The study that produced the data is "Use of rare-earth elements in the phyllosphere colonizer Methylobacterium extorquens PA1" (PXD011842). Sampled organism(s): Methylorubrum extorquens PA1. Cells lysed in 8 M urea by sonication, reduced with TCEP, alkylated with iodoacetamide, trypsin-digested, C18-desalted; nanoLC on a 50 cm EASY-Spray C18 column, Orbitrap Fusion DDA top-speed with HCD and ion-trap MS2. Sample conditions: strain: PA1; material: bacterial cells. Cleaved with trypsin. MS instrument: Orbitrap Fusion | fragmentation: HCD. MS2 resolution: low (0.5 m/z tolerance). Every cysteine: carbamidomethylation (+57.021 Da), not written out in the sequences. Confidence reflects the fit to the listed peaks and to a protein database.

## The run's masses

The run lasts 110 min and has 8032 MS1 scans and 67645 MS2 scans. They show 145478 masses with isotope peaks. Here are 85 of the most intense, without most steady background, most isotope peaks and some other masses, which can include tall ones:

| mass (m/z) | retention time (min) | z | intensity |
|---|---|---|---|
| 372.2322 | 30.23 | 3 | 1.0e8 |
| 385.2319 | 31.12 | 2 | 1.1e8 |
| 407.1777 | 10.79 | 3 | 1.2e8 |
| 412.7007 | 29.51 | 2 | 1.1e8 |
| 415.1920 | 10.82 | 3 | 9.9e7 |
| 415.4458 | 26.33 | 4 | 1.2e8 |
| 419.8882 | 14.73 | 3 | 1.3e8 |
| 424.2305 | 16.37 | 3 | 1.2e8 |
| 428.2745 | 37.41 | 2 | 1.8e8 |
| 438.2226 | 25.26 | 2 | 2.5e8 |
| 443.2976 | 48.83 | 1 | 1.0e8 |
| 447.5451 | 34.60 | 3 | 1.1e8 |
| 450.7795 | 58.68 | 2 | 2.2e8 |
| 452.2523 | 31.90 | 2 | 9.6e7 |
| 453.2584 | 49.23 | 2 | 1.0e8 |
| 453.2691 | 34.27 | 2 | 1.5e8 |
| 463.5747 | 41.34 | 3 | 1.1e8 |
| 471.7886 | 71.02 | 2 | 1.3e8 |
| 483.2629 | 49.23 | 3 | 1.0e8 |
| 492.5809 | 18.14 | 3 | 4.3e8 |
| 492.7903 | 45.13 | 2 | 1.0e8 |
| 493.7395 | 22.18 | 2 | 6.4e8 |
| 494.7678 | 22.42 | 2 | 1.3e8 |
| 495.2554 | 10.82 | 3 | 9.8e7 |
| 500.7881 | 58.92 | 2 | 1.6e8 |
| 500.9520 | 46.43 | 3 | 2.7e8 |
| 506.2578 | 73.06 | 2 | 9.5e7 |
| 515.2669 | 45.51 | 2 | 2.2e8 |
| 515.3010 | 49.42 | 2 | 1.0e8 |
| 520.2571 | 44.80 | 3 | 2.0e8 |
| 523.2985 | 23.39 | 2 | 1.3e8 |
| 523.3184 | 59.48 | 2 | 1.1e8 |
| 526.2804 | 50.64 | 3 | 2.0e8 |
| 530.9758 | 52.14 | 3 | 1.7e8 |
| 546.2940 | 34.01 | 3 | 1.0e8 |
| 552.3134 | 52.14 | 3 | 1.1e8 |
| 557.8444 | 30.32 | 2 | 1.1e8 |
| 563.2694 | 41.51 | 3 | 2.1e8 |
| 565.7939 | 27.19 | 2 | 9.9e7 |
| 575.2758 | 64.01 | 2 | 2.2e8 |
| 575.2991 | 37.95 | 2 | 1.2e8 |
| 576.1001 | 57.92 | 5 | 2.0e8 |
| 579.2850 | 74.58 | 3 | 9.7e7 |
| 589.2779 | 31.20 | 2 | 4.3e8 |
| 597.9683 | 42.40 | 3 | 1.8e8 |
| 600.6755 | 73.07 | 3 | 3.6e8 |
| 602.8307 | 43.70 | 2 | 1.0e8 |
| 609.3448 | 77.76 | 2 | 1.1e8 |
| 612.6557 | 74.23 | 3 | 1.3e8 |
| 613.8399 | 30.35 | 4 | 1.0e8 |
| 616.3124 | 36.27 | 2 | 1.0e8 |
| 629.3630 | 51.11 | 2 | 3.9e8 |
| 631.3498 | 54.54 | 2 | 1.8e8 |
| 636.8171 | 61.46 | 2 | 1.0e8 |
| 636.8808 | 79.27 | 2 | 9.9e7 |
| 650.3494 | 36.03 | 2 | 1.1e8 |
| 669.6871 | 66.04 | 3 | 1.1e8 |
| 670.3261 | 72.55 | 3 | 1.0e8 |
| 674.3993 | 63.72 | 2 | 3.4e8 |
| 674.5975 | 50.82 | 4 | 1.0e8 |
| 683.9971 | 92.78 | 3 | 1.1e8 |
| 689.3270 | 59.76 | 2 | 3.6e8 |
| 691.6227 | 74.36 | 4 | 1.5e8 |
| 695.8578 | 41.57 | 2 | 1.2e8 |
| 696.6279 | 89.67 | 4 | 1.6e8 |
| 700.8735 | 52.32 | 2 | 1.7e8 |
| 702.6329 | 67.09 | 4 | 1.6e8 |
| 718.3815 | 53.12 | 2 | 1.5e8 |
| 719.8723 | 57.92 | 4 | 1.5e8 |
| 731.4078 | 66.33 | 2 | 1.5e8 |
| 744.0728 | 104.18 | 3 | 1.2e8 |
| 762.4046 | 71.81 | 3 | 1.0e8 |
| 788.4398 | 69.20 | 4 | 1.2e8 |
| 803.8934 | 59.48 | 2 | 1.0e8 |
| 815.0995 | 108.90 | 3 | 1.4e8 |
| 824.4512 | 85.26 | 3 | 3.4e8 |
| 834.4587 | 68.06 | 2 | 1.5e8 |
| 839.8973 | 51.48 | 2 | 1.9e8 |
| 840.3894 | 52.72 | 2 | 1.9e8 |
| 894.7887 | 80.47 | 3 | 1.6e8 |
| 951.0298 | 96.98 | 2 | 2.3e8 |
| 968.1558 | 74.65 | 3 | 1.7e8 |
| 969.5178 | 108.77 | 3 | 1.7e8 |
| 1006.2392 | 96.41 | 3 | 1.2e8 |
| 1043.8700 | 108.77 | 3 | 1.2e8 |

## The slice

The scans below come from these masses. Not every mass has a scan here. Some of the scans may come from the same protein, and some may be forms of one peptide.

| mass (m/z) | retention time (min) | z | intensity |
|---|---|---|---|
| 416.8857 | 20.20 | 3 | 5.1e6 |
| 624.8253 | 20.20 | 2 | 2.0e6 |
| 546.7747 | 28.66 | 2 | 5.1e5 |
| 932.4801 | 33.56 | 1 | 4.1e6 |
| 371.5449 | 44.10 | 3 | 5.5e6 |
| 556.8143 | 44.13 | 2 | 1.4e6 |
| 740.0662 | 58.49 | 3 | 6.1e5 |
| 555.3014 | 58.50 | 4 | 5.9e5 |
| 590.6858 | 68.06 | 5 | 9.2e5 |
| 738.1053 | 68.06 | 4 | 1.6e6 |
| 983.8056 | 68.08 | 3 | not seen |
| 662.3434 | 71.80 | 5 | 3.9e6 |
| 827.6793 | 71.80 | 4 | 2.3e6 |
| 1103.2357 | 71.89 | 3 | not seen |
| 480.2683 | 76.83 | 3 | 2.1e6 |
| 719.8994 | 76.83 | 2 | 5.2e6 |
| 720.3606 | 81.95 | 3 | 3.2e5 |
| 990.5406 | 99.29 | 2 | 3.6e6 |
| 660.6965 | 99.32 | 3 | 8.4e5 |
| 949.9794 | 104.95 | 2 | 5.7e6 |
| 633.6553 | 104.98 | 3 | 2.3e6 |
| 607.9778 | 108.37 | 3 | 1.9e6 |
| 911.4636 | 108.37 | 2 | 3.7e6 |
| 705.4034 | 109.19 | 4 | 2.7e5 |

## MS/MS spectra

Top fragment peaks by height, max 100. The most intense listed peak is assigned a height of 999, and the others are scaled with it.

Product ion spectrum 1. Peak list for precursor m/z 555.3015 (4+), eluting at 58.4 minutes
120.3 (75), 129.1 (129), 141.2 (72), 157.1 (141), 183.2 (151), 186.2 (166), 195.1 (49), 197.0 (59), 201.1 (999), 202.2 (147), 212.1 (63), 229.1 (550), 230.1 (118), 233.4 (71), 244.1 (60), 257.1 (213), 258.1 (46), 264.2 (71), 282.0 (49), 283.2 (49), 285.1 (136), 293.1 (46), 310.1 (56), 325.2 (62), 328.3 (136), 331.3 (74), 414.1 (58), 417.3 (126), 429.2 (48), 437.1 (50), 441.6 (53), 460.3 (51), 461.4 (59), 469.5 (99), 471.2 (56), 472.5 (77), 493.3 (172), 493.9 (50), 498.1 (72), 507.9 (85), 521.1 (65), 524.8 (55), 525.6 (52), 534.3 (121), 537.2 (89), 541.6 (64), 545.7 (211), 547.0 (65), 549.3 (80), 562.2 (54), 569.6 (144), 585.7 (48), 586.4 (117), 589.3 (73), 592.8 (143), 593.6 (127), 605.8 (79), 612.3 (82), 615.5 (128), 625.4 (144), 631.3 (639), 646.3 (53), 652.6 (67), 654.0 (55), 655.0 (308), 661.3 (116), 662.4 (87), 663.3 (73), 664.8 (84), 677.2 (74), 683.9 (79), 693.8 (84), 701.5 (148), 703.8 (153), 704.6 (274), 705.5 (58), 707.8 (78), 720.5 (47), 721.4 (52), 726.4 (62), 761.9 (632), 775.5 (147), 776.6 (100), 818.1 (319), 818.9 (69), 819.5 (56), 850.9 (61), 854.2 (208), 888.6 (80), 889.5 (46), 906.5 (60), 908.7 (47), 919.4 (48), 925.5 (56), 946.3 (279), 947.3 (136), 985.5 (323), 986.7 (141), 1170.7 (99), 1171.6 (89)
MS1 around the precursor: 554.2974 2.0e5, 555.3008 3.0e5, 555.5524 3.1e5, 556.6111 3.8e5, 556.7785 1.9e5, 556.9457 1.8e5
Proposed sequence: DLVGGAAIDVHGKPLADETLAR - 99%
Source protein: 3-isopropylmalate dehydrogenase (leuB, A0AAX3WA53, Methylorubrum extorquens)
Peaks accounted for:
y4: 460.3
y5: 589.3
y7: 775.5
y8: 888.6
y9: 985.5
y9 2+: 493.3
y11: 1170.7
y13 2+: 703.8
y14 2+: 761.9
y15 2+: 818.1
y16 3+: 569.6
y18 3+: 612.3
y19 2+: 946.3
y19 3+: 631.3
b2: 229.1
b3: 328.3
b11 2+: 524.8
y1-H2O: 157.1
a2: 201.1
y8 isotope: 889.5
y9 isotope: 986.7
y11 isotope: 1171.6

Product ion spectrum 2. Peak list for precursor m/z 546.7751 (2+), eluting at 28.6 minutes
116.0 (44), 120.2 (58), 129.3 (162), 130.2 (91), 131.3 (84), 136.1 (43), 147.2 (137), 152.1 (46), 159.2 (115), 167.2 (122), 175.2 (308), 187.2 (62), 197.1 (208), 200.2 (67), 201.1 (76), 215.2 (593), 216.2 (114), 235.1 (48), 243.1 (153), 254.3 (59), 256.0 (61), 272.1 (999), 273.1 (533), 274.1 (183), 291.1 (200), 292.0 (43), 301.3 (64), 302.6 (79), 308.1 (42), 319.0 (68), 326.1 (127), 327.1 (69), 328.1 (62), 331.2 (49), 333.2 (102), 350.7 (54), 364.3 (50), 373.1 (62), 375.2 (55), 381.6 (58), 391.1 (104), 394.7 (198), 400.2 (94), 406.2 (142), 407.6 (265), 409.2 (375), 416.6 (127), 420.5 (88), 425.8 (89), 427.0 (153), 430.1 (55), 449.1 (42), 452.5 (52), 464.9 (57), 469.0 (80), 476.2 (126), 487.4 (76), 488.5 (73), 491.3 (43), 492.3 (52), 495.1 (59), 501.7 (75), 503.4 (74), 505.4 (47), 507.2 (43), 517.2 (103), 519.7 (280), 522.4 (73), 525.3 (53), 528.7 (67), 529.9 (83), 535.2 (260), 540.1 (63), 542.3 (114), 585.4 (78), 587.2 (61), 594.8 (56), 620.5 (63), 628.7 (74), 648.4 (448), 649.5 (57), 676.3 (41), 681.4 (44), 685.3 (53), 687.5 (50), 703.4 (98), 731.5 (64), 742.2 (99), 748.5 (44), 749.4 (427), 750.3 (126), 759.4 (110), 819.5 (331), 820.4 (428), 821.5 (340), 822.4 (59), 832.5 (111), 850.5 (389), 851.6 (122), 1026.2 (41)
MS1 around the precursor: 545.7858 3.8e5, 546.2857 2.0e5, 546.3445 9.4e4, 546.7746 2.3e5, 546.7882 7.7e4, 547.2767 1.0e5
Proposed sequence: EITTLEDGSK - 99%
Source protein: 3-isopropylmalate dehydrogenase (leuB, A0AAX3WA53, Methylorubrum extorquens)
Peaks accounted for:
y1: 147.2
y3: 291.1
y4: 406.2
y5: 535.2
y6: 648.4
y7: 749.4
y8: 850.5
y8 2+: 425.8
b2: 243.1
b6: 687.5
y1-H2O: 129.3
y5-H2O: 517.2
y7-H2O: 731.5
y8-H2O: 832.5
b3-H2O: 326.1
a2: 215.2
y6 isotope: 649.5
y7 isotope: 750.3
y8 isotope: 851.6

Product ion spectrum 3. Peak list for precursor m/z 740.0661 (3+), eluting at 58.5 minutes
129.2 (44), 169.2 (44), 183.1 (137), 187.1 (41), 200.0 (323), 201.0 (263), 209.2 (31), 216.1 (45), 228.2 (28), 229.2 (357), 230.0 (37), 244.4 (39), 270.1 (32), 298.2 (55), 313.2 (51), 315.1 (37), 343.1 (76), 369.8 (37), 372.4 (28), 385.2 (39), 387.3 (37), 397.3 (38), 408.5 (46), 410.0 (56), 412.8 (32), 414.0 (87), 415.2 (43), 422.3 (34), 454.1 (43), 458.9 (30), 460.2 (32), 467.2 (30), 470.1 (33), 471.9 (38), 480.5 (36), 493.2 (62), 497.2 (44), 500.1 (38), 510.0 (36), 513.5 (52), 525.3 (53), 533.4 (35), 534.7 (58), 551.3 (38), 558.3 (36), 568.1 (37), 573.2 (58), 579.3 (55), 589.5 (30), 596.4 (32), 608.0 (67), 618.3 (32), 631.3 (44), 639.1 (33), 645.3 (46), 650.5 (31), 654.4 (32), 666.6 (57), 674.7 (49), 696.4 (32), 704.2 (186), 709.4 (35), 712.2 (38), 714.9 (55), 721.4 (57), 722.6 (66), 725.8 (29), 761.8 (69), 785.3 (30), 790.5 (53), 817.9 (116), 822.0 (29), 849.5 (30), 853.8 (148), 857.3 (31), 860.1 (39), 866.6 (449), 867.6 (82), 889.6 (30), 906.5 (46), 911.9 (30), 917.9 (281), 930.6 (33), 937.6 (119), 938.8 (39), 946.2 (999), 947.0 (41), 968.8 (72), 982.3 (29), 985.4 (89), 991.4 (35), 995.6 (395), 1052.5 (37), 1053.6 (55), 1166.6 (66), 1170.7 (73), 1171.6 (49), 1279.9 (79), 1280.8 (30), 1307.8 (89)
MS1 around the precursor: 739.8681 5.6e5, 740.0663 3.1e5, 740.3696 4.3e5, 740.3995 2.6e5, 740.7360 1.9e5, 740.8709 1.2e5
Same neutral mass as scan 1, at another charge and at about the same time. Recurring here: that scan's b2, y4, y5, y9, y11, y15 2+ and y19 2+.
Proposed sequence: DLVGGAAIDVHGKPLADETLAR - 99%
Source protein: 3-isopropylmalate dehydrogenase (leuB, A0AAX3WA53, Methylorubrum extorquens)
Peaks accounted for:
y4: 460.2
y5: 589.5
y9: 985.4
y11: 1170.7
y12: 1307.8
y15 2+: 817.9
y16 2+: 853.8
y18 2+: 917.9
y19 2+: 946.2
y20 2+: 995.6
b2: 229.2
b4: 385.2
y13 2+ or y6: 704.2
y11 isotope: 1171.6

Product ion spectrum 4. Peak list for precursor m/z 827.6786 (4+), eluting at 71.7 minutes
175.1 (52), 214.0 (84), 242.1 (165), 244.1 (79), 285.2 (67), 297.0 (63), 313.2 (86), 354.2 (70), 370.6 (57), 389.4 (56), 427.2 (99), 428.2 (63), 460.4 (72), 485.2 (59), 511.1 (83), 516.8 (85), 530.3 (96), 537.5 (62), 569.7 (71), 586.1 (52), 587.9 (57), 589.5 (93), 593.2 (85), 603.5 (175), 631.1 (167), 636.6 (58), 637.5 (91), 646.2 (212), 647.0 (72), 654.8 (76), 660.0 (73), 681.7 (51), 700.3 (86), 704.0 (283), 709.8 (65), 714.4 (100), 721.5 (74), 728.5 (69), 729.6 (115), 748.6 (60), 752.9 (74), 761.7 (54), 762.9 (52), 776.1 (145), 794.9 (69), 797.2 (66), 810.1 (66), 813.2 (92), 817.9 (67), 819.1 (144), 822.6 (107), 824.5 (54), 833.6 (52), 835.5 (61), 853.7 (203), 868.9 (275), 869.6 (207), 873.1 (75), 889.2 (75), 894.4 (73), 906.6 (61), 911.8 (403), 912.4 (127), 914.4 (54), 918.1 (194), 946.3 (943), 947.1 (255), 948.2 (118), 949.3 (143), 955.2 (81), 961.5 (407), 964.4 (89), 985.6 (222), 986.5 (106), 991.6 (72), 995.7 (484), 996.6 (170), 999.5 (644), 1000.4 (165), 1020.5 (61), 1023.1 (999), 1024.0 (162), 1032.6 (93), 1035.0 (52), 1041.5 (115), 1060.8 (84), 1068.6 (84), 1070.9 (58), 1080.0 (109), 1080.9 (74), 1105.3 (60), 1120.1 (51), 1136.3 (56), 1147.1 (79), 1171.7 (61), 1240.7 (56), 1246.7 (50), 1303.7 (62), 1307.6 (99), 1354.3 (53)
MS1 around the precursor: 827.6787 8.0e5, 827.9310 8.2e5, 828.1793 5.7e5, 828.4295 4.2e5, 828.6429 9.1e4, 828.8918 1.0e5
Relative to scan 1, the neutral mass is about 1089.51 Da heavier. Recurring here: scan 1's y9, y19 2+ and y19 3+.
Proposed sequence: AGLADFETERDLVGGAAIDVHGKPLADETLAR - 99%
Source protein: 3-isopropylmalate dehydrogenase (leuB, A0AAX3WA53, Methylorubrum extorquens)
Peaks accounted for:
y1: 175.1
y9: 985.6
y12: 1307.6
y16 2+: 853.7
y17 3+: 593.2
y19 2+: 946.3
y19 3+: 631.1
y20 2+: 995.7
y26 3+: 911.8
y28 3+: 999.5
y29 3+: 1023.1
b3: 242.1
b4: 313.2
b11 2+: 603.5
a3: 214.0
y25 3+ or b26 3+: 868.9
y9 isotope: 986.5

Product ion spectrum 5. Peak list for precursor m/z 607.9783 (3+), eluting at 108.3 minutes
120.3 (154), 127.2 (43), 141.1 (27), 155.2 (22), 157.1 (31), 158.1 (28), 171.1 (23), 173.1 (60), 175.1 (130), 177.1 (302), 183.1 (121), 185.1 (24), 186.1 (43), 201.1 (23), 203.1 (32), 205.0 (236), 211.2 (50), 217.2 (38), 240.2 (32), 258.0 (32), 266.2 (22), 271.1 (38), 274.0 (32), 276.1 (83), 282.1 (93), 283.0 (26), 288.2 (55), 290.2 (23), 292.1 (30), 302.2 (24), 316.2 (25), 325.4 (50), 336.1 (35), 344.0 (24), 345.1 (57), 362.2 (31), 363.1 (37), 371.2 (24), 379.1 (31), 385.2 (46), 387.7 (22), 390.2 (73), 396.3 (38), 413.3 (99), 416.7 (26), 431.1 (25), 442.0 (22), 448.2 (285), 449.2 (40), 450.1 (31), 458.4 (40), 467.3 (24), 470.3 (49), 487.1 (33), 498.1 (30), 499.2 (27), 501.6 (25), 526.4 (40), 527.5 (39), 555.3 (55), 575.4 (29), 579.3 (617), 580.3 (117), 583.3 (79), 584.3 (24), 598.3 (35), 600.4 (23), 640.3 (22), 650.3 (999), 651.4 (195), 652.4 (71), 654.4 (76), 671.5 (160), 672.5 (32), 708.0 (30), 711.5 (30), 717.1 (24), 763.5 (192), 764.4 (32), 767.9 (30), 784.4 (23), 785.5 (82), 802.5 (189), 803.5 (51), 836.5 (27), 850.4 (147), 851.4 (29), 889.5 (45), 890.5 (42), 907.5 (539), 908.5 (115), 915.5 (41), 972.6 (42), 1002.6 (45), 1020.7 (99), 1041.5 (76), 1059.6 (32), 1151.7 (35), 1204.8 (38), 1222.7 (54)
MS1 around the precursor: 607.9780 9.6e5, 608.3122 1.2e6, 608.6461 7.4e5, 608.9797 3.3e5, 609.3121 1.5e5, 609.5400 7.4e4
Proposed sequence: GFANPIAMIGSLAMCLR - 99%
Source protein: 3-isopropylmalate dehydrogenase (leuB, A0AAX3WA53, Methylorubrum extorquens)
Peaks accounted for:
y1: 175.1
y2: 288.2
y3: 448.2
y4: 579.3
y5: 650.3
y6: 763.5
y7: 850.4
y8: 907.5
y9: 1020.7
y10: 1151.7
y11: 1222.7
b2: 205.0
b3: 276.1
b4: 390.2
b6: 600.4
b7: 671.5
b8: 802.5
b9: 915.5
b10: 972.6
b11: 1059.6
b8-NH3: 785.5
a2: 177.1
immonium F: 120.3
y3 isotope: 449.2
y4 isotope: 580.3
y5 isotope: 651.4
b7 isotope: 672.5
y6 isotope: 764.4
b8 isotope: 803.5
y7 isotope: 851.4
y8 isotope: 908.5

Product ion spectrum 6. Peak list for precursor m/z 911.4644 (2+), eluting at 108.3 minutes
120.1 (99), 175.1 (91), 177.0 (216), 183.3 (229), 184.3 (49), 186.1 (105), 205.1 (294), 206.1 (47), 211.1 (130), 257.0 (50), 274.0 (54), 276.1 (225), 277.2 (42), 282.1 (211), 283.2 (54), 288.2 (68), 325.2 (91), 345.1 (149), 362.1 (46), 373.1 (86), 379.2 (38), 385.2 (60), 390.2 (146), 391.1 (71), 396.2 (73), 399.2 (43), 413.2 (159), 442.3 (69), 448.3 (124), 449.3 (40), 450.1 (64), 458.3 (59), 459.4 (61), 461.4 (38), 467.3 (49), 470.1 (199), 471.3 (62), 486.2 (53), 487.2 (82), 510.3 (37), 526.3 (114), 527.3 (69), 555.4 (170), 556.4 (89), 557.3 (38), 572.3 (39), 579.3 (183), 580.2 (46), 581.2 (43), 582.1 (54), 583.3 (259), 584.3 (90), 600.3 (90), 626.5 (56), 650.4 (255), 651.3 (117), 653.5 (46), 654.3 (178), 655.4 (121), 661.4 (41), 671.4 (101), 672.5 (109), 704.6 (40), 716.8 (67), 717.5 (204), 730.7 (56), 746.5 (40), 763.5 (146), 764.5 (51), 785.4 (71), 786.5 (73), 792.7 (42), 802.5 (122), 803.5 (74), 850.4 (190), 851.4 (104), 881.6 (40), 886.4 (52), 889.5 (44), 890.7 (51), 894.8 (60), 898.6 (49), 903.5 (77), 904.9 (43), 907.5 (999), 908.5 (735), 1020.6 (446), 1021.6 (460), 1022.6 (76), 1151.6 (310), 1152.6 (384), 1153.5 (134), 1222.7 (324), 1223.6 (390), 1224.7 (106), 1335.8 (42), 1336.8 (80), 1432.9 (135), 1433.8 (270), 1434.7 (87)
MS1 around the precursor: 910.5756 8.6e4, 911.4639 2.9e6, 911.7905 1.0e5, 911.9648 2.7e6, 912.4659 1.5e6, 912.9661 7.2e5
The same neutral mass as scan 5, at another charge and at about the same time. Shared peaks include that scan's y4, y5, y6, y7, y8, y9, y10 and y11.
Proposed sequence: GFANPIAMIGSLAMCLR - 99%
Source protein: 3-isopropylmalate dehydrogenase (leuB, A0AAX3WA53, Methylorubrum extorquens)
Peaks accounted for:
y1: 175.1
y2: 288.2
y3: 448.3
y4: 579.3
y5: 650.4
y6: 763.5
y7: 850.4
y8: 907.5
y9: 1020.6
y10: 1151.6
y11: 1222.7
y12: 1335.8
y13: 1432.9
b2: 205.1
b3: 276.1
b4: 390.2
b5: 487.2
b6: 600.3
b7: 671.4
b8: 802.5
y8-H2O: 889.5
b5-NH3: 470.1
b6-NH3: 583.3
b7-H2O: 653.5
b7-NH3: 654.3
b8-NH3: 785.4
b9-NH3: 898.6
a2: 177.0
a4: 362.1
a5: 459.4
a6: 572.3
immonium F: 120.1
y3 isotope: 449.3
b5-NH3 isotope: 471.3
y4 isotope: 580.2
b6-NH3 isotope: 584.3
y5 isotope: 651.3
y6 isotope: 764.5
b8 isotope: 803.5
y7 isotope: 851.4
y8 isotope: 908.5

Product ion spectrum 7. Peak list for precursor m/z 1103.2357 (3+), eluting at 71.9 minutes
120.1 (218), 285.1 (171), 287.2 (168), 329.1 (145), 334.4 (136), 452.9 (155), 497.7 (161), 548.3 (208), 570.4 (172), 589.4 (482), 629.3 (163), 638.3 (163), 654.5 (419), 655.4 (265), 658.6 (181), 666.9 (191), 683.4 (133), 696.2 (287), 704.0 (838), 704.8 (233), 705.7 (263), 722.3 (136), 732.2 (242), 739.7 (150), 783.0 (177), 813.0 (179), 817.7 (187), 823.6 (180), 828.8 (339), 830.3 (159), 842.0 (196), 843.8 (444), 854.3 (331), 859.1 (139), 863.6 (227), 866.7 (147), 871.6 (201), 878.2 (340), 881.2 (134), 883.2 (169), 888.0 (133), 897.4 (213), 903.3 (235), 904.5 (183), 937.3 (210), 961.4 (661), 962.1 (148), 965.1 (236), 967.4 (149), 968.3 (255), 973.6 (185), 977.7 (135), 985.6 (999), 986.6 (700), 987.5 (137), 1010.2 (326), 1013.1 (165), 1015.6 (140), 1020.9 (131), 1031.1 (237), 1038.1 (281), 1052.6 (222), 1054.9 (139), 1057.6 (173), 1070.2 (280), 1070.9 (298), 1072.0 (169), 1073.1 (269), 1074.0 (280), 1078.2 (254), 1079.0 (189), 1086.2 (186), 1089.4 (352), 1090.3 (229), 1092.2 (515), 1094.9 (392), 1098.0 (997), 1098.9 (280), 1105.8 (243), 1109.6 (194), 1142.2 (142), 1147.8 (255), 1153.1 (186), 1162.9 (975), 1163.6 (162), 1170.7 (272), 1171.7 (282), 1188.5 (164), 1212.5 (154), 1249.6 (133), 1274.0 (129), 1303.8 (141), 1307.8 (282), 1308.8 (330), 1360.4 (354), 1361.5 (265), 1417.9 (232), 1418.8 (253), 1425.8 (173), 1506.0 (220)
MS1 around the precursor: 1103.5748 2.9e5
Compared with scan 1, this peptide measures about 1089.51 Da heavier. The peaks in common include scan 1's y5, y9, y11 and y13 2+. Moved by the same mass: scan 1's b3 to 1417.9 (b13 here).
Proposed sequence: AGLADFETERDLVGGAAIDVHGKPLADETLAR - 90%
Source protein: 3-isopropylmalate dehydrogenase (leuB, A0AAX3WA53, Methylorubrum extorquens)
Peaks accounted for:
y5: 589.4
y9: 985.6
y11: 1170.7
y12: 1307.8
y12 2+: 654.5
y13 2+: 704.0
y22 2+: 1109.6
b13: 1417.9
b27 2+: 1360.4
b23-H2O 2+: 1153.1
immonium F: 120.1
y9 isotope: 986.6
b13 isotope: 1418.8

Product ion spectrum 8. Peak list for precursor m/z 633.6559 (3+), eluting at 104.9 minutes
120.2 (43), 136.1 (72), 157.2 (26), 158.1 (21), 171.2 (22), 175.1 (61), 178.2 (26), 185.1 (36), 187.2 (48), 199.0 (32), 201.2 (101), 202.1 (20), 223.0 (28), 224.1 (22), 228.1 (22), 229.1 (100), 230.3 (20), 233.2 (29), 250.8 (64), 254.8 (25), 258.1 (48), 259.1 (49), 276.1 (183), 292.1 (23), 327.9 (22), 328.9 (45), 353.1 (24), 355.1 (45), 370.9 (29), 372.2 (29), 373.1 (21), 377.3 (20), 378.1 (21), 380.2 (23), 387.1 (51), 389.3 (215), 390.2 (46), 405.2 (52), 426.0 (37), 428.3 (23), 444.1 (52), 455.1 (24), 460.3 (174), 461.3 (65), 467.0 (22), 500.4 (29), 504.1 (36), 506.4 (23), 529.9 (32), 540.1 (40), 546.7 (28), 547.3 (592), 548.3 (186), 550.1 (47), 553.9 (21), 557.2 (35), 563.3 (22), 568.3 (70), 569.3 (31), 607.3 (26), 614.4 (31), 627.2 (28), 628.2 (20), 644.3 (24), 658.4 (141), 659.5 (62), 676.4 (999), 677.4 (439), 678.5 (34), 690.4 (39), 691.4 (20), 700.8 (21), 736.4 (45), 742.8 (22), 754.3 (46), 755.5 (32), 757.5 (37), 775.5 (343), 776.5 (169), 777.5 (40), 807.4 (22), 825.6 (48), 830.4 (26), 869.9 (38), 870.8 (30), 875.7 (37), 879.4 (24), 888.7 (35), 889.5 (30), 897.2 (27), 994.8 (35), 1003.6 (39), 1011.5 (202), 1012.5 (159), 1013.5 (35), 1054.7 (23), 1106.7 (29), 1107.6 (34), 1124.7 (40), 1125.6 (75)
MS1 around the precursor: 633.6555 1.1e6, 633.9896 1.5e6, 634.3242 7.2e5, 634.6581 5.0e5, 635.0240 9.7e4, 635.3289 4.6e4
Proposed sequence: YSFGLGEAADLVESAITR - 99%
Source protein: 3-isopropylmalate dehydrogenase (leuB, A0AAX3WA53, Methylorubrum extorquens)
Peaks accounted for:
y1: 175.1
y2: 276.1
y3: 389.3
y4: 460.3
y5: 547.3
y6: 676.4
y7: 775.5
y9: 1003.6
b5: 568.3
b7: 754.3
b10: 1011.5
y1-H2O: 157.2
y6-H2O: 658.4
b2-H2O: 233.2
b6-H2O: 607.3
immonium F: 120.2
y3 isotope: 390.2
y4 isotope: 461.3
y5 isotope: 548.3
b5 isotope: 569.3
y6-H2O isotope: 659.5
y6 isotope: 677.4
y7 isotope: 776.5
b10 isotope: 1012.5

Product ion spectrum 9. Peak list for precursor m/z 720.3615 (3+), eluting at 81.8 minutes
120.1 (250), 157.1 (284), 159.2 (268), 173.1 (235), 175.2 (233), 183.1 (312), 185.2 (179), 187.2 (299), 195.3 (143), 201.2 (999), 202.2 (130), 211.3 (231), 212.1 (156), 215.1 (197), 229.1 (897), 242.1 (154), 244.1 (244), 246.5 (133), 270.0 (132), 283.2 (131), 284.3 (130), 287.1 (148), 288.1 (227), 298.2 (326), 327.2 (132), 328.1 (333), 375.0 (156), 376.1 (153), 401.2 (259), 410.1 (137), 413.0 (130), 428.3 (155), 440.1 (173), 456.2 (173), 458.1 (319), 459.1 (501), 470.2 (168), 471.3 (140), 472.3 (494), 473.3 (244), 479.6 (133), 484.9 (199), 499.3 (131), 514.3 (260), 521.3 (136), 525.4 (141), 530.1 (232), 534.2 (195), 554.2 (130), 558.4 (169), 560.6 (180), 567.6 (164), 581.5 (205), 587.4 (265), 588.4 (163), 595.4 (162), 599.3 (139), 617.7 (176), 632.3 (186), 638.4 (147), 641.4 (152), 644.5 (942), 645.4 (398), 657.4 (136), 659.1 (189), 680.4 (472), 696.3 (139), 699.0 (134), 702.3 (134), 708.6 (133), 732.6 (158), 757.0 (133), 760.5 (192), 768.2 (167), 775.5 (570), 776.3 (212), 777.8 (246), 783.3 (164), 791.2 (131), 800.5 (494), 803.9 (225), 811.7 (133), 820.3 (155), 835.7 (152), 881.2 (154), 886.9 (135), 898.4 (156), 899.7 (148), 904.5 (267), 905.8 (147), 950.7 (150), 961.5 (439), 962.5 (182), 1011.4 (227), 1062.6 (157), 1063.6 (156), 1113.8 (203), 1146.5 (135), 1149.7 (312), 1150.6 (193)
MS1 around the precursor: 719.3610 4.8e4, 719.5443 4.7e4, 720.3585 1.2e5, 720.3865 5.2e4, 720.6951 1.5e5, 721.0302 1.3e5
Proposed sequence: DIVGEGQTPISTGEMGDAILR - 99%
Source protein: 3-isopropylmalate dehydrogenase (leuB, A0AAX3WA53, Methylorubrum extorquens)
Peaks accounted for:
y1: 175.2
y2: 288.1
y3: 401.2
y4: 472.3
y5: 587.4
y6: 644.5
y7: 775.5
y8: 904.5
y9: 961.5
y10: 1062.6
y11: 1149.7
y13 2+: 680.4
b2: 229.1
b3: 328.1
b5: 514.3
b8: 800.5
a2: 201.2
y6 isotope: 645.4
y7 isotope: 776.3
y9 isotope: 962.5
y11 isotope: 1150.6

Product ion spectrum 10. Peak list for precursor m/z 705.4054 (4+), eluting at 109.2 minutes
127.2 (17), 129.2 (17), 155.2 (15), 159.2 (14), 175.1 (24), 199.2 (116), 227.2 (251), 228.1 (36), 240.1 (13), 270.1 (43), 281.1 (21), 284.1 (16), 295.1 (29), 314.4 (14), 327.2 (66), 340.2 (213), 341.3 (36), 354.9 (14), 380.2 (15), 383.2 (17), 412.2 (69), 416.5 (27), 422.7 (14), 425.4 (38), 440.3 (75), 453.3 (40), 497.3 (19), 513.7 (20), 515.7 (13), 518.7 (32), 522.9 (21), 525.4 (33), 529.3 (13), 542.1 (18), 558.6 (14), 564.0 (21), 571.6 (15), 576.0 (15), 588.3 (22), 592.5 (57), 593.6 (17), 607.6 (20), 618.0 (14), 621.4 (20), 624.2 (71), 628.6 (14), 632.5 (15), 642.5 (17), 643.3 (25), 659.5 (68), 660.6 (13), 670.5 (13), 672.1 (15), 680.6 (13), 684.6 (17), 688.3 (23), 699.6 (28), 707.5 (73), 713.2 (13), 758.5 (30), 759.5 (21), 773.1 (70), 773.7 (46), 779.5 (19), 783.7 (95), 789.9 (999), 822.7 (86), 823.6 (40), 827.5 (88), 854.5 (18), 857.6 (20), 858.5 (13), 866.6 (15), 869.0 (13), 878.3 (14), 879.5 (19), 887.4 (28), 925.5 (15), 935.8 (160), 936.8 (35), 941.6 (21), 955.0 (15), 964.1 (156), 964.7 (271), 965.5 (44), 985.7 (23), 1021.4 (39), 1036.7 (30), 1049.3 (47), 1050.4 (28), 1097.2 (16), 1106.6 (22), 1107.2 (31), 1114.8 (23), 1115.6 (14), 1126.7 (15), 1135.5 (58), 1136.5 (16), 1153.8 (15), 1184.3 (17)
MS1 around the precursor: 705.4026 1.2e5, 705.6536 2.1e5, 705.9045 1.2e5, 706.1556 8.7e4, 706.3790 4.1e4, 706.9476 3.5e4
Proposed sequence: LLLLPGDGIGPEVMAEVEKVVGWLKR - 99%
Source protein: 3-isopropylmalate dehydrogenase (leuB, A0AAX3WA53, Methylorubrum extorquens)
Peaks accounted for:
y1: 175.1
y3: 416.5
y5: 659.5
y6: 758.5
y8: 985.7
y9: 1114.8
y12 2+: 707.5
y13 2+: 773.1
y14 2+: 822.7
y16 2+: 935.8
y17 2+: 964.1
y19 2+: 1049.3
y20 2+: 1106.6
y22 3+: 789.9
y23 3+: 827.5
b2: 227.2
b3: 340.2
b4: 453.3
a2: 199.2
y5 isotope: 660.6
y9 isotope: 1115.6

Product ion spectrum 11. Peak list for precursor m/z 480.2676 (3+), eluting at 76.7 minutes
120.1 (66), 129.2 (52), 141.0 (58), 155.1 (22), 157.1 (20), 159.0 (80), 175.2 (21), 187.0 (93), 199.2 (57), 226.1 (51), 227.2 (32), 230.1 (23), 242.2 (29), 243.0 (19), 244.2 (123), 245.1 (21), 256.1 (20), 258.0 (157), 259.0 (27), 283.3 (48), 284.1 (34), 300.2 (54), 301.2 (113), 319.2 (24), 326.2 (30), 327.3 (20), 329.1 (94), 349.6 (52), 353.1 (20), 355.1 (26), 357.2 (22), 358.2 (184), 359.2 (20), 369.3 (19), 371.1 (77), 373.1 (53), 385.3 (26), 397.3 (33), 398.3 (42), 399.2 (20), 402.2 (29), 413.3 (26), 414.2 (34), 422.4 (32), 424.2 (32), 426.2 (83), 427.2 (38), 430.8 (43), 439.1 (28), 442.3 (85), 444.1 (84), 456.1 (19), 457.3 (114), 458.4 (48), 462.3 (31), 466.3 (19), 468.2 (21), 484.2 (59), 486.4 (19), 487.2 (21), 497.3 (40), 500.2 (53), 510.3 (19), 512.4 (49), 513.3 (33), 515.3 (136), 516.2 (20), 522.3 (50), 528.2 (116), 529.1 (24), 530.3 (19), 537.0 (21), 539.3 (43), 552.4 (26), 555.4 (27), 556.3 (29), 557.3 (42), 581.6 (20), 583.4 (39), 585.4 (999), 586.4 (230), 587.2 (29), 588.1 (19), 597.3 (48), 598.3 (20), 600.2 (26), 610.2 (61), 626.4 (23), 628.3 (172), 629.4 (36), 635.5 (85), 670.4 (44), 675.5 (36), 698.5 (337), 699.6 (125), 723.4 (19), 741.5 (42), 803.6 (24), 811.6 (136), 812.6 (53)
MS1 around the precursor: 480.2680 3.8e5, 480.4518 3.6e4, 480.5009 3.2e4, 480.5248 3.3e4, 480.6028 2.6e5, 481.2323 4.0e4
Proposed sequence: ADAADAILLGAVGGPK - 99%
Source protein: 3-isopropylmalate dehydrogenase (leuB, A0AAX3WA53, Methylorubrum extorquens)
Peaks accounted for:
y2: 244.2
y3: 301.2
y4: 358.2
y5: 457.3
y6: 528.2
y7: 585.4
y8: 698.5
y9: 811.6
b2: 187.0
b4: 329.1
b5: 444.1
b6: 515.3
b7: 628.3
b8: 741.5
b5-H2O: 426.2
b6-H2O: 497.3
a3: 230.1
b3 or b6 2+: 258.0
y4 isotope: 359.2
y5 isotope: 458.4
b6 isotope: 516.2
y6 isotope: 529.1
y7 isotope: 586.4
b7 isotope: 629.4
y8 isotope: 699.6
y9 isotope: 812.6

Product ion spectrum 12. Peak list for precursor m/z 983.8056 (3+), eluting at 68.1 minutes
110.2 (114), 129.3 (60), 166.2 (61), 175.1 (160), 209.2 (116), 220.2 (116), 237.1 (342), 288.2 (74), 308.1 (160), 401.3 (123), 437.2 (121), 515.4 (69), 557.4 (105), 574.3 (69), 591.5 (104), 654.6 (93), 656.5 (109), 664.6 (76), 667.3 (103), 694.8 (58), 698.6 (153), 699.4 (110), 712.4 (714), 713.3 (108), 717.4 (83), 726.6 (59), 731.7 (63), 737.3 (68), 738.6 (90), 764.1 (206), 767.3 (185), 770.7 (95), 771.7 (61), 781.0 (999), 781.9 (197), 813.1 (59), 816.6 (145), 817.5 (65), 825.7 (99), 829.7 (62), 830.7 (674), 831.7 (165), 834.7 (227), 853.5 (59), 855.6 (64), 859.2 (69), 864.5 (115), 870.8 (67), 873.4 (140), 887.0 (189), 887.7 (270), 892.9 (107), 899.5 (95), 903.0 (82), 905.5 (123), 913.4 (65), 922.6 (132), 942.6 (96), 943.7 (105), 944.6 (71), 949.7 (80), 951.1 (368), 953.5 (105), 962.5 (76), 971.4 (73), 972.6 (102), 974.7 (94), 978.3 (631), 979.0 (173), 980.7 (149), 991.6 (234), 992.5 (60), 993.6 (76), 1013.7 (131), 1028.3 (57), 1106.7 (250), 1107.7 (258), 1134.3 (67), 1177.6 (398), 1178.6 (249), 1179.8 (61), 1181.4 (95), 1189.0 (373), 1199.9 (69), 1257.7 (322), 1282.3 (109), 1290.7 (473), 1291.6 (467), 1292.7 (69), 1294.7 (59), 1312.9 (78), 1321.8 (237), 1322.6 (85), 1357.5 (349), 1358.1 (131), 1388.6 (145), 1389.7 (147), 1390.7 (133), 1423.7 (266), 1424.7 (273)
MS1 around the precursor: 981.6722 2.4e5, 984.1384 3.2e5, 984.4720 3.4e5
Proposed sequence: VHAEHYSEVELEHVLADNCAMQLVR - 99%
Source protein: a variant or close relative of 3-isopropylmalate dehydrogenase (leuB, A0AAX3WA53, Methylorubrum extorquens)
Peaks accounted for:
y1: 175.1
y4: 515.4
y6: 717.4
y8: 991.6
y10: 1177.6
y11: 1290.7
y12: 1389.7
y13 2+: 764.1
y16 2+: 949.7
y19 3+: 738.6
y20 2+: 1189.0
y22 2+: 1321.8
y23 2+: 1357.5
y23 3+: 905.5
y24 3+: 951.1
b2: 237.1
b3: 308.1
b4: 437.2
b5: 574.3
b6: 737.3
b8: 953.5
b10: 1181.4
b11: 1294.7
b12: 1423.7
b12 2+: 712.4
b13 2+: 781.0
b14 2+: 830.7
b15 2+: 887.0
b16 2+: 922.6
b22 2+: 1282.3
b16-H2O 2+: 913.4
a2: 209.2
y8 isotope: 992.5
y10 isotope: 1178.6
y11 isotope: 1291.6
y12 isotope: 1390.7
b12 isotope: 1424.7

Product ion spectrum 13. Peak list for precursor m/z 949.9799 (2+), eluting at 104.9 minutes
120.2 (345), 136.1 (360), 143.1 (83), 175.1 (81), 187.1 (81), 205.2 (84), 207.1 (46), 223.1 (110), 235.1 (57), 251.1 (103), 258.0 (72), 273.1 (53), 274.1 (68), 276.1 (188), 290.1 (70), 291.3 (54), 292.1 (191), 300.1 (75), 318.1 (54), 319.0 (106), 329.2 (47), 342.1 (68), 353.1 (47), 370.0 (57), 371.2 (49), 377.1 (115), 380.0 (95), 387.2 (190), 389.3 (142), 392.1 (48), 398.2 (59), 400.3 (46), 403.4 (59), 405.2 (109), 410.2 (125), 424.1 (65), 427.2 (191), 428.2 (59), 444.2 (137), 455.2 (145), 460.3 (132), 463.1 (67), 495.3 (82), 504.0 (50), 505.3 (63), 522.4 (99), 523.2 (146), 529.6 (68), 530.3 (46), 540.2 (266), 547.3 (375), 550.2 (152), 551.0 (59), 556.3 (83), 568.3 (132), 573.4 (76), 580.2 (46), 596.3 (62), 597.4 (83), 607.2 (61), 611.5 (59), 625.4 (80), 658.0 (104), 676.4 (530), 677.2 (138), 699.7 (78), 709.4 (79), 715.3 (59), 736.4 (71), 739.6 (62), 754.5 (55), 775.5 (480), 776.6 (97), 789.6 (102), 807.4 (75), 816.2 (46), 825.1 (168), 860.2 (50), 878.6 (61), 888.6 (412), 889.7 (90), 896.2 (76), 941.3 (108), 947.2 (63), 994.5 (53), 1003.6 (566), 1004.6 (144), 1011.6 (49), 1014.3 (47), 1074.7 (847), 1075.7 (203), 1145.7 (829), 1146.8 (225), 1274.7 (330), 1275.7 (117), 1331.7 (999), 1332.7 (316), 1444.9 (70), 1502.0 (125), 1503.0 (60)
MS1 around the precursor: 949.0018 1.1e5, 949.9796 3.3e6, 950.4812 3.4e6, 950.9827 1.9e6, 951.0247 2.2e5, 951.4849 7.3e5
Same neutral mass as scan 8, at another charge and at about the same time. The peaks in common include scan 8's y1, y2, y3, y4, y5, y6, y7 and y9.
Proposed sequence: YSFGLGEAADLVESAITR - 99%
Source protein: 3-isopropylmalate dehydrogenase (leuB, A0AAX3WA53, Methylorubrum extorquens)
Peaks accounted for:
y1: 175.1
y2: 276.1
y3: 389.3
y4: 460.3
y5: 547.3
y6: 676.4
y7: 775.5
y8: 888.6
y9: 1003.6
y10: 1074.7
y11: 1145.7
y11 2+: 573.4
y12: 1274.7
y13: 1331.7
y14: 1444.9
y15: 1502.0
y16 2+: 825.1
b2: 251.1
b3: 398.2
b4: 455.2
b5: 568.3
b6: 625.4
b7: 754.5
b10: 1011.6
y5-NH3: 530.3
b3-H2O: 380.0
b5-H2O: 550.2
b6-H2O: 607.2
b7-H2O: 736.4
b8-H2O: 807.4
b9-H2O: 878.6
a2: 223.1
a4: 427.2
a5: 540.2
a6: 597.4
precursor-H2O 2+: 941.3
immonium F: 120.2
y6 isotope: 677.2
y7 isotope: 776.6
y8 isotope: 889.7
y9 isotope: 1004.6
y10 isotope: 1075.7
y11 isotope: 1146.8
y12 isotope: 1275.7
y13 isotope: 1332.7
y15 isotope: 1503.0

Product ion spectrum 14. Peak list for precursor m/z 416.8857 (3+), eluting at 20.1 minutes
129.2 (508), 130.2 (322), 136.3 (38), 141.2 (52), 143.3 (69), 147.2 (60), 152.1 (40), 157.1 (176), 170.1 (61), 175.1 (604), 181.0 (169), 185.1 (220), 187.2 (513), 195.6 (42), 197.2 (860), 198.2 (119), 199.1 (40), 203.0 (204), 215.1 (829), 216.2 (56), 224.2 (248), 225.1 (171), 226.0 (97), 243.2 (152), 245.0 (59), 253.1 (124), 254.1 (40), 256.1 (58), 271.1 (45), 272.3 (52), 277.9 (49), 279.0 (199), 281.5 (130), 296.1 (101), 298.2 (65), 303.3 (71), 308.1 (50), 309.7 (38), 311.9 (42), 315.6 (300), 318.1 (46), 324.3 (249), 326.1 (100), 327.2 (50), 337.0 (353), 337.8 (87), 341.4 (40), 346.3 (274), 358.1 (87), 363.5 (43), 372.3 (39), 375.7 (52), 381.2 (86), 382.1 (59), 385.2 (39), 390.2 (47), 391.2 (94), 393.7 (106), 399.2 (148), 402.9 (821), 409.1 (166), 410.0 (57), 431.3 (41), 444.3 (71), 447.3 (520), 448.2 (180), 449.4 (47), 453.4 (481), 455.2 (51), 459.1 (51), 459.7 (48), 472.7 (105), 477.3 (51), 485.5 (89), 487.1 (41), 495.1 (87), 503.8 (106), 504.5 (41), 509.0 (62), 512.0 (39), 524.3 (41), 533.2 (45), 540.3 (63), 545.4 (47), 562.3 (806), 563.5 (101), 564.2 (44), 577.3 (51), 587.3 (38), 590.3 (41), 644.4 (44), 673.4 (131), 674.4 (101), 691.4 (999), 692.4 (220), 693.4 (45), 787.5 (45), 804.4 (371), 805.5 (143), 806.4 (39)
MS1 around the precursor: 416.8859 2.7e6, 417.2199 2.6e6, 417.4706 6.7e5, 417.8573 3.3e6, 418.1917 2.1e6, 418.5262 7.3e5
Against scan 2, the neutral mass is about 156.10 Da heavier. Recurring here: that scan's b2. Moved by the same mass: scan 2's y1 to 303.3 (y2 here), y3 to 447.3 (y4 here), y4 to 562.3 (y5 here), y5 to 691.4 (y6 here), y6 to 804.4 (y7 here).
Proposed sequence: EITTLEDGSKR - 99%
Source protein: 3-isopropylmalate dehydrogenase (leuB, A0AAX3WA53, Methylorubrum extorquens)
Peaks accounted for:
y1: 175.1
y2: 303.3
y3: 390.2
y4: 447.3
y4 2+: 224.2
y5: 562.3
y5 2+: 281.5
y6: 691.4
y6 2+: 346.3
y7: 804.4
y7 2+: 402.9
y8 2+: 453.4
y9 2+: 503.8
b2: 243.2
y1-H2O: 157.1
y3-H2O: 372.3
b3-H2O: 326.1
b5-H2O: 540.3
a2: 215.1
y4 isotope: 448.2
y5 isotope: 563.5
y6 isotope: 692.4
y7 isotope: 805.5

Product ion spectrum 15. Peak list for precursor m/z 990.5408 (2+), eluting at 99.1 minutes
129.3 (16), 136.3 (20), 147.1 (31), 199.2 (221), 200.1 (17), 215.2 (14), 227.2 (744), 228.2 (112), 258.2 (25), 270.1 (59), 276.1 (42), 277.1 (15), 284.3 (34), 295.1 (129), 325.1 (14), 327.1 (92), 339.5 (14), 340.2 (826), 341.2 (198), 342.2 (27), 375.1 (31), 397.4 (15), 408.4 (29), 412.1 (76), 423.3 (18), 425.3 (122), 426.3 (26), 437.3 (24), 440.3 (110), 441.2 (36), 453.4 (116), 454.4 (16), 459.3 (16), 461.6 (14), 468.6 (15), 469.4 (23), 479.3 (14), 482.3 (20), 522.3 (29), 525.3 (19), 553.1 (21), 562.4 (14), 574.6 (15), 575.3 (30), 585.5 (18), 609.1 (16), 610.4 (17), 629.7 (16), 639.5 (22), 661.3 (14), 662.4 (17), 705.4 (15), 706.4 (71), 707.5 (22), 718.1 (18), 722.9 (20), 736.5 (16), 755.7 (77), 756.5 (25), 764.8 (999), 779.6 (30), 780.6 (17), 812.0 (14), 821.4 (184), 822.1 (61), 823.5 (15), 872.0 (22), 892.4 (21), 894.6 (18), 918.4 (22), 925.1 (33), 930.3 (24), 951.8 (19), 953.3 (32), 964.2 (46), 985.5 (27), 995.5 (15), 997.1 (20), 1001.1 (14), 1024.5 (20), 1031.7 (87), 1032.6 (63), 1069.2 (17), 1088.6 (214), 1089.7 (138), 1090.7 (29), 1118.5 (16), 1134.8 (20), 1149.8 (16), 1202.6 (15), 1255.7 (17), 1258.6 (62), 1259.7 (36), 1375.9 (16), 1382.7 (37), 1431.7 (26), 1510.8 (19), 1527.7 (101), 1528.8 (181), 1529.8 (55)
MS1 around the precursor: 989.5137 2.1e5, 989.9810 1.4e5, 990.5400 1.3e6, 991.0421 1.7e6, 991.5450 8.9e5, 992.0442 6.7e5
Compared with scan 10, the neutral mass is about 838.53 Da lighter. Shared peaks include scan 10's b2, b3 and b4. Shifted by that mass: scan 10's y8 to 147.1 (y1 here), y9 to 276.1 (y2 here).
Proposed sequence: LLLLPGDGIGPEVMAEVEK - 99%
Source protein: 3-isopropylmalate dehydrogenase (leuB, A0AAX3WA53, Methylorubrum extorquens)
Peaks accounted for:
y1: 147.1
y2: 276.1
y3: 375.1
y5: 575.3
y6: 706.4
y9: 1031.7
y10: 1088.6
y12: 1258.6
y15: 1527.7
y15 2+: 764.8
y16 2+: 821.4
b2: 227.2
b3: 340.2
b4: 453.4
b8: 779.6
b9: 892.4
y2-H2O: 258.2
y18-H2O 2+: 925.1
a2: 199.2
a4: 425.3
a5: 522.3
b4 isotope: 454.4
y6 isotope: 707.5
b8 isotope: 780.6
y9 isotope: 1032.6
y10 isotope: 1089.7
y12 isotope: 1259.7

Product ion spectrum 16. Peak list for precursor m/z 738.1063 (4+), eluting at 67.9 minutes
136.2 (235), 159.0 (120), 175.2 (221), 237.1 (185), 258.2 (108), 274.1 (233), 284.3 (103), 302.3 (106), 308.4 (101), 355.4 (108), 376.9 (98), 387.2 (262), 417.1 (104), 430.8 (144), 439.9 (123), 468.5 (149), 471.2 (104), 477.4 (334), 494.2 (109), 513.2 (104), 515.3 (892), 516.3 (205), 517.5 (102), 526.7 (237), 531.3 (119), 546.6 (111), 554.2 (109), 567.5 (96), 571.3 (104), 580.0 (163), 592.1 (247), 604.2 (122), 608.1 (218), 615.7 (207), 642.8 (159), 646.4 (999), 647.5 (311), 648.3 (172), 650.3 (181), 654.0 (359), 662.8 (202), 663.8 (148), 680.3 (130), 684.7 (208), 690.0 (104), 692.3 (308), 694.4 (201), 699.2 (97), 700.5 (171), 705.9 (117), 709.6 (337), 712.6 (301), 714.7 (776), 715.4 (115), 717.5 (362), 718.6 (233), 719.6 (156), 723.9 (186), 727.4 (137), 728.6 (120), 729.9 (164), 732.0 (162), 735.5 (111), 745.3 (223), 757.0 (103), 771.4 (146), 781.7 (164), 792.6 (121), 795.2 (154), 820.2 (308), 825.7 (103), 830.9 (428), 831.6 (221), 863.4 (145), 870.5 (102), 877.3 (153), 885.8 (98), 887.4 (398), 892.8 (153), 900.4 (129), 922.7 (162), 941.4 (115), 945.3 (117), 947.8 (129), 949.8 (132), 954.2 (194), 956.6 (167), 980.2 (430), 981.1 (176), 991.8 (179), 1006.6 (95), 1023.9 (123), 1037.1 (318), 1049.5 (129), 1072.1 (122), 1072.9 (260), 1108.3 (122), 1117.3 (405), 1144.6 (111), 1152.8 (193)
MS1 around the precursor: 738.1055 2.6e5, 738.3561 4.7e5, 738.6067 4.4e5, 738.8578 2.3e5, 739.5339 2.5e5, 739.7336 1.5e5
Same neutral mass as scan 12, at another charge and at about the same time. Recurring here: that scan's b2, b12 2+, b15 2+, b16 2+, y1, y4, y6 and y16 2+.
Proposed sequence: VHAEHYSEVELEHVLADNCAMQLVR - 99%
Source protein: a variant or close relative of 3-isopropylmalate dehydrogenase (leuB, A0AAX3WA53, Methylorubrum extorquens)
Peaks accounted for:
y1: 175.2
y2: 274.1
y3: 387.2
y4: 515.3
y5: 646.4
y6: 717.5
y7: 877.3
y16 2+: 949.8
y18 3+: 709.6
b2: 237.1
b8 2+: 477.4
b12 2+: 712.6
b15 2+: 887.4
b16 2+: 922.7
b17 2+: 980.2
b17 3+: 654.0
b18 2+: 1037.1
b19 2+: 1117.3
b20 2+: 1152.8
immonium Y: 136.2
y4 isotope: 516.3
y5 isotope: 647.5

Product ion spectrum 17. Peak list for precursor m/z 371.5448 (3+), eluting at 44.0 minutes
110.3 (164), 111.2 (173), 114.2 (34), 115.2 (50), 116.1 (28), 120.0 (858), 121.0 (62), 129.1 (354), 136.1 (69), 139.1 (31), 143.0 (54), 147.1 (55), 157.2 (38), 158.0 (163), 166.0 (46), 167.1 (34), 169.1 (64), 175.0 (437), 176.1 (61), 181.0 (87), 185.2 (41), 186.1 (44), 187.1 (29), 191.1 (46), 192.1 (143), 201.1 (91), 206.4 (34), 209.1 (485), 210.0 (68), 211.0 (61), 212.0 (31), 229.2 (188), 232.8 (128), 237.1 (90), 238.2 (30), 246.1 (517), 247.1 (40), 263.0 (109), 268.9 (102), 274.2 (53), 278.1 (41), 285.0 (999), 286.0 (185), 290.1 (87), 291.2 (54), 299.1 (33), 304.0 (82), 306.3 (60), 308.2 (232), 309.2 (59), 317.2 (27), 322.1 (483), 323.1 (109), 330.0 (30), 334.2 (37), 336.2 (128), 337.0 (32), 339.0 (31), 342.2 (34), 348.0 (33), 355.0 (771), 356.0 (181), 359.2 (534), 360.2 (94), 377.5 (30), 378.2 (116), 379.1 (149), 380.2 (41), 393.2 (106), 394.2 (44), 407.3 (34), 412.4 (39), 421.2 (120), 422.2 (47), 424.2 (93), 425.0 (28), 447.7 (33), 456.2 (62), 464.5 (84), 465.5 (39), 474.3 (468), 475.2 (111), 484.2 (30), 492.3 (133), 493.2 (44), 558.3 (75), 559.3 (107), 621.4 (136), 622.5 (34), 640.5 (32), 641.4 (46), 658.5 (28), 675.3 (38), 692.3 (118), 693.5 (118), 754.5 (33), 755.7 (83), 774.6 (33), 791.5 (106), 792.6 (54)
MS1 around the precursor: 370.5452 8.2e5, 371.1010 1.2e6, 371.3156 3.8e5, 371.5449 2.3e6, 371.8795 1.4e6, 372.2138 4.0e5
Proposed sequence: IAHVAFDLAR - 99%
Source protein: 3-isopropylmalate dehydrogenase (leuB, A0AAX3WA53, Methylorubrum extorquens)
Peaks accounted for:
y1: 175.0
y2: 246.1
y3: 359.2
y4: 474.3
y6: 692.3
y7: 791.5
b2: 185.2
b3: 322.1
b4: 421.2
b5: 492.3
b7 2+: 378.2
y1-NH3: 158.0
y3-NH3: 342.2
a4: 393.2
immonium F: 120.0
y3 isotope: 360.2
b4 isotope: 422.2
y4 isotope: 475.2
b5 isotope: 493.2
y7 isotope: 792.6

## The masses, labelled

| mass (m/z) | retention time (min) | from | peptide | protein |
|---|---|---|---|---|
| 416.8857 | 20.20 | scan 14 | EITTLEDGSKR | leuB |
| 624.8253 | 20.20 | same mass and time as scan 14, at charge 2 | EITTLEDGSKR | leuB |
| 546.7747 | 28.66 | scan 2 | EITTLEDGSK | leuB |
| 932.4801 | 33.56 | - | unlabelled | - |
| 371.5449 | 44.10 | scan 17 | IAHVAFDLAR | leuB |
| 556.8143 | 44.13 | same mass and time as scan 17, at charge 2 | IAHVAFDLAR | leuB |
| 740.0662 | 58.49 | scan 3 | DLVGGAAIDVHGKPLADETLAR | leuB |
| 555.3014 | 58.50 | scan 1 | DLVGGAAIDVHGKPLADETLAR | leuB |
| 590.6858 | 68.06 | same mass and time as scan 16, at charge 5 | VHAEHYSEVELEHVLADNCAMQLVR | a variant or close relative of leuB |
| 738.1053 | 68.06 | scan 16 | VHAEHYSEVELEHVLADNCAMQLVR | a variant or close relative of leuB |
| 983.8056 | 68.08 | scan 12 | VHAEHYSEVELEHVLADNCAMQLVR | a variant or close relative of leuB |
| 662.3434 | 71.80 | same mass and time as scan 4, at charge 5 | AGLADFETERDLVGGAAIDVHGKPLADETLAR | leuB |
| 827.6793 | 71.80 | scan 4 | AGLADFETERDLVGGAAIDVHGKPLADETLAR | leuB |
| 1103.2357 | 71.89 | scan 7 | AGLADFETERDLVGGAAIDVHGKPLADETLAR | leuB |
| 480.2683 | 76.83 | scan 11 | ADAADAILLGAVGGPK | leuB |
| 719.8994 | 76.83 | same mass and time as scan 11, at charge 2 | ADAADAILLGAVGGPK | leuB |
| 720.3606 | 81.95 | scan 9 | DIVGEGQTPISTGEMGDAILR | leuB |
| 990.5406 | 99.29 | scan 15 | LLLLPGDGIGPEVMAEVEK | leuB |
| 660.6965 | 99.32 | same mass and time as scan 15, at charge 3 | LLLLPGDGIGPEVMAEVEK | leuB |
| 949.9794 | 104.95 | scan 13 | YSFGLGEAADLVESAITR | leuB |
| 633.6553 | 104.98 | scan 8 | YSFGLGEAADLVESAITR | leuB |
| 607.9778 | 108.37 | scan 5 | GFANPIAMIGSLAMCLR | leuB |
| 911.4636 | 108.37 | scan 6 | GFANPIAMIGSLAMCLR | leuB |
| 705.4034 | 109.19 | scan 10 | LLLLPGDGIGPEVMAEVEKVVGWLKR | leuB |

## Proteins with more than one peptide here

- Scans 1, 2, 3, 4, 5, 6, 7, 8, 9, 10, 11, 12, 13, 14, 15, 16 and 17: 12 peptides of 3-isopropylmalate dehydrogenase (leuB, A0AAX3WA53, Methylorubrum extorquens) or of its close relatives.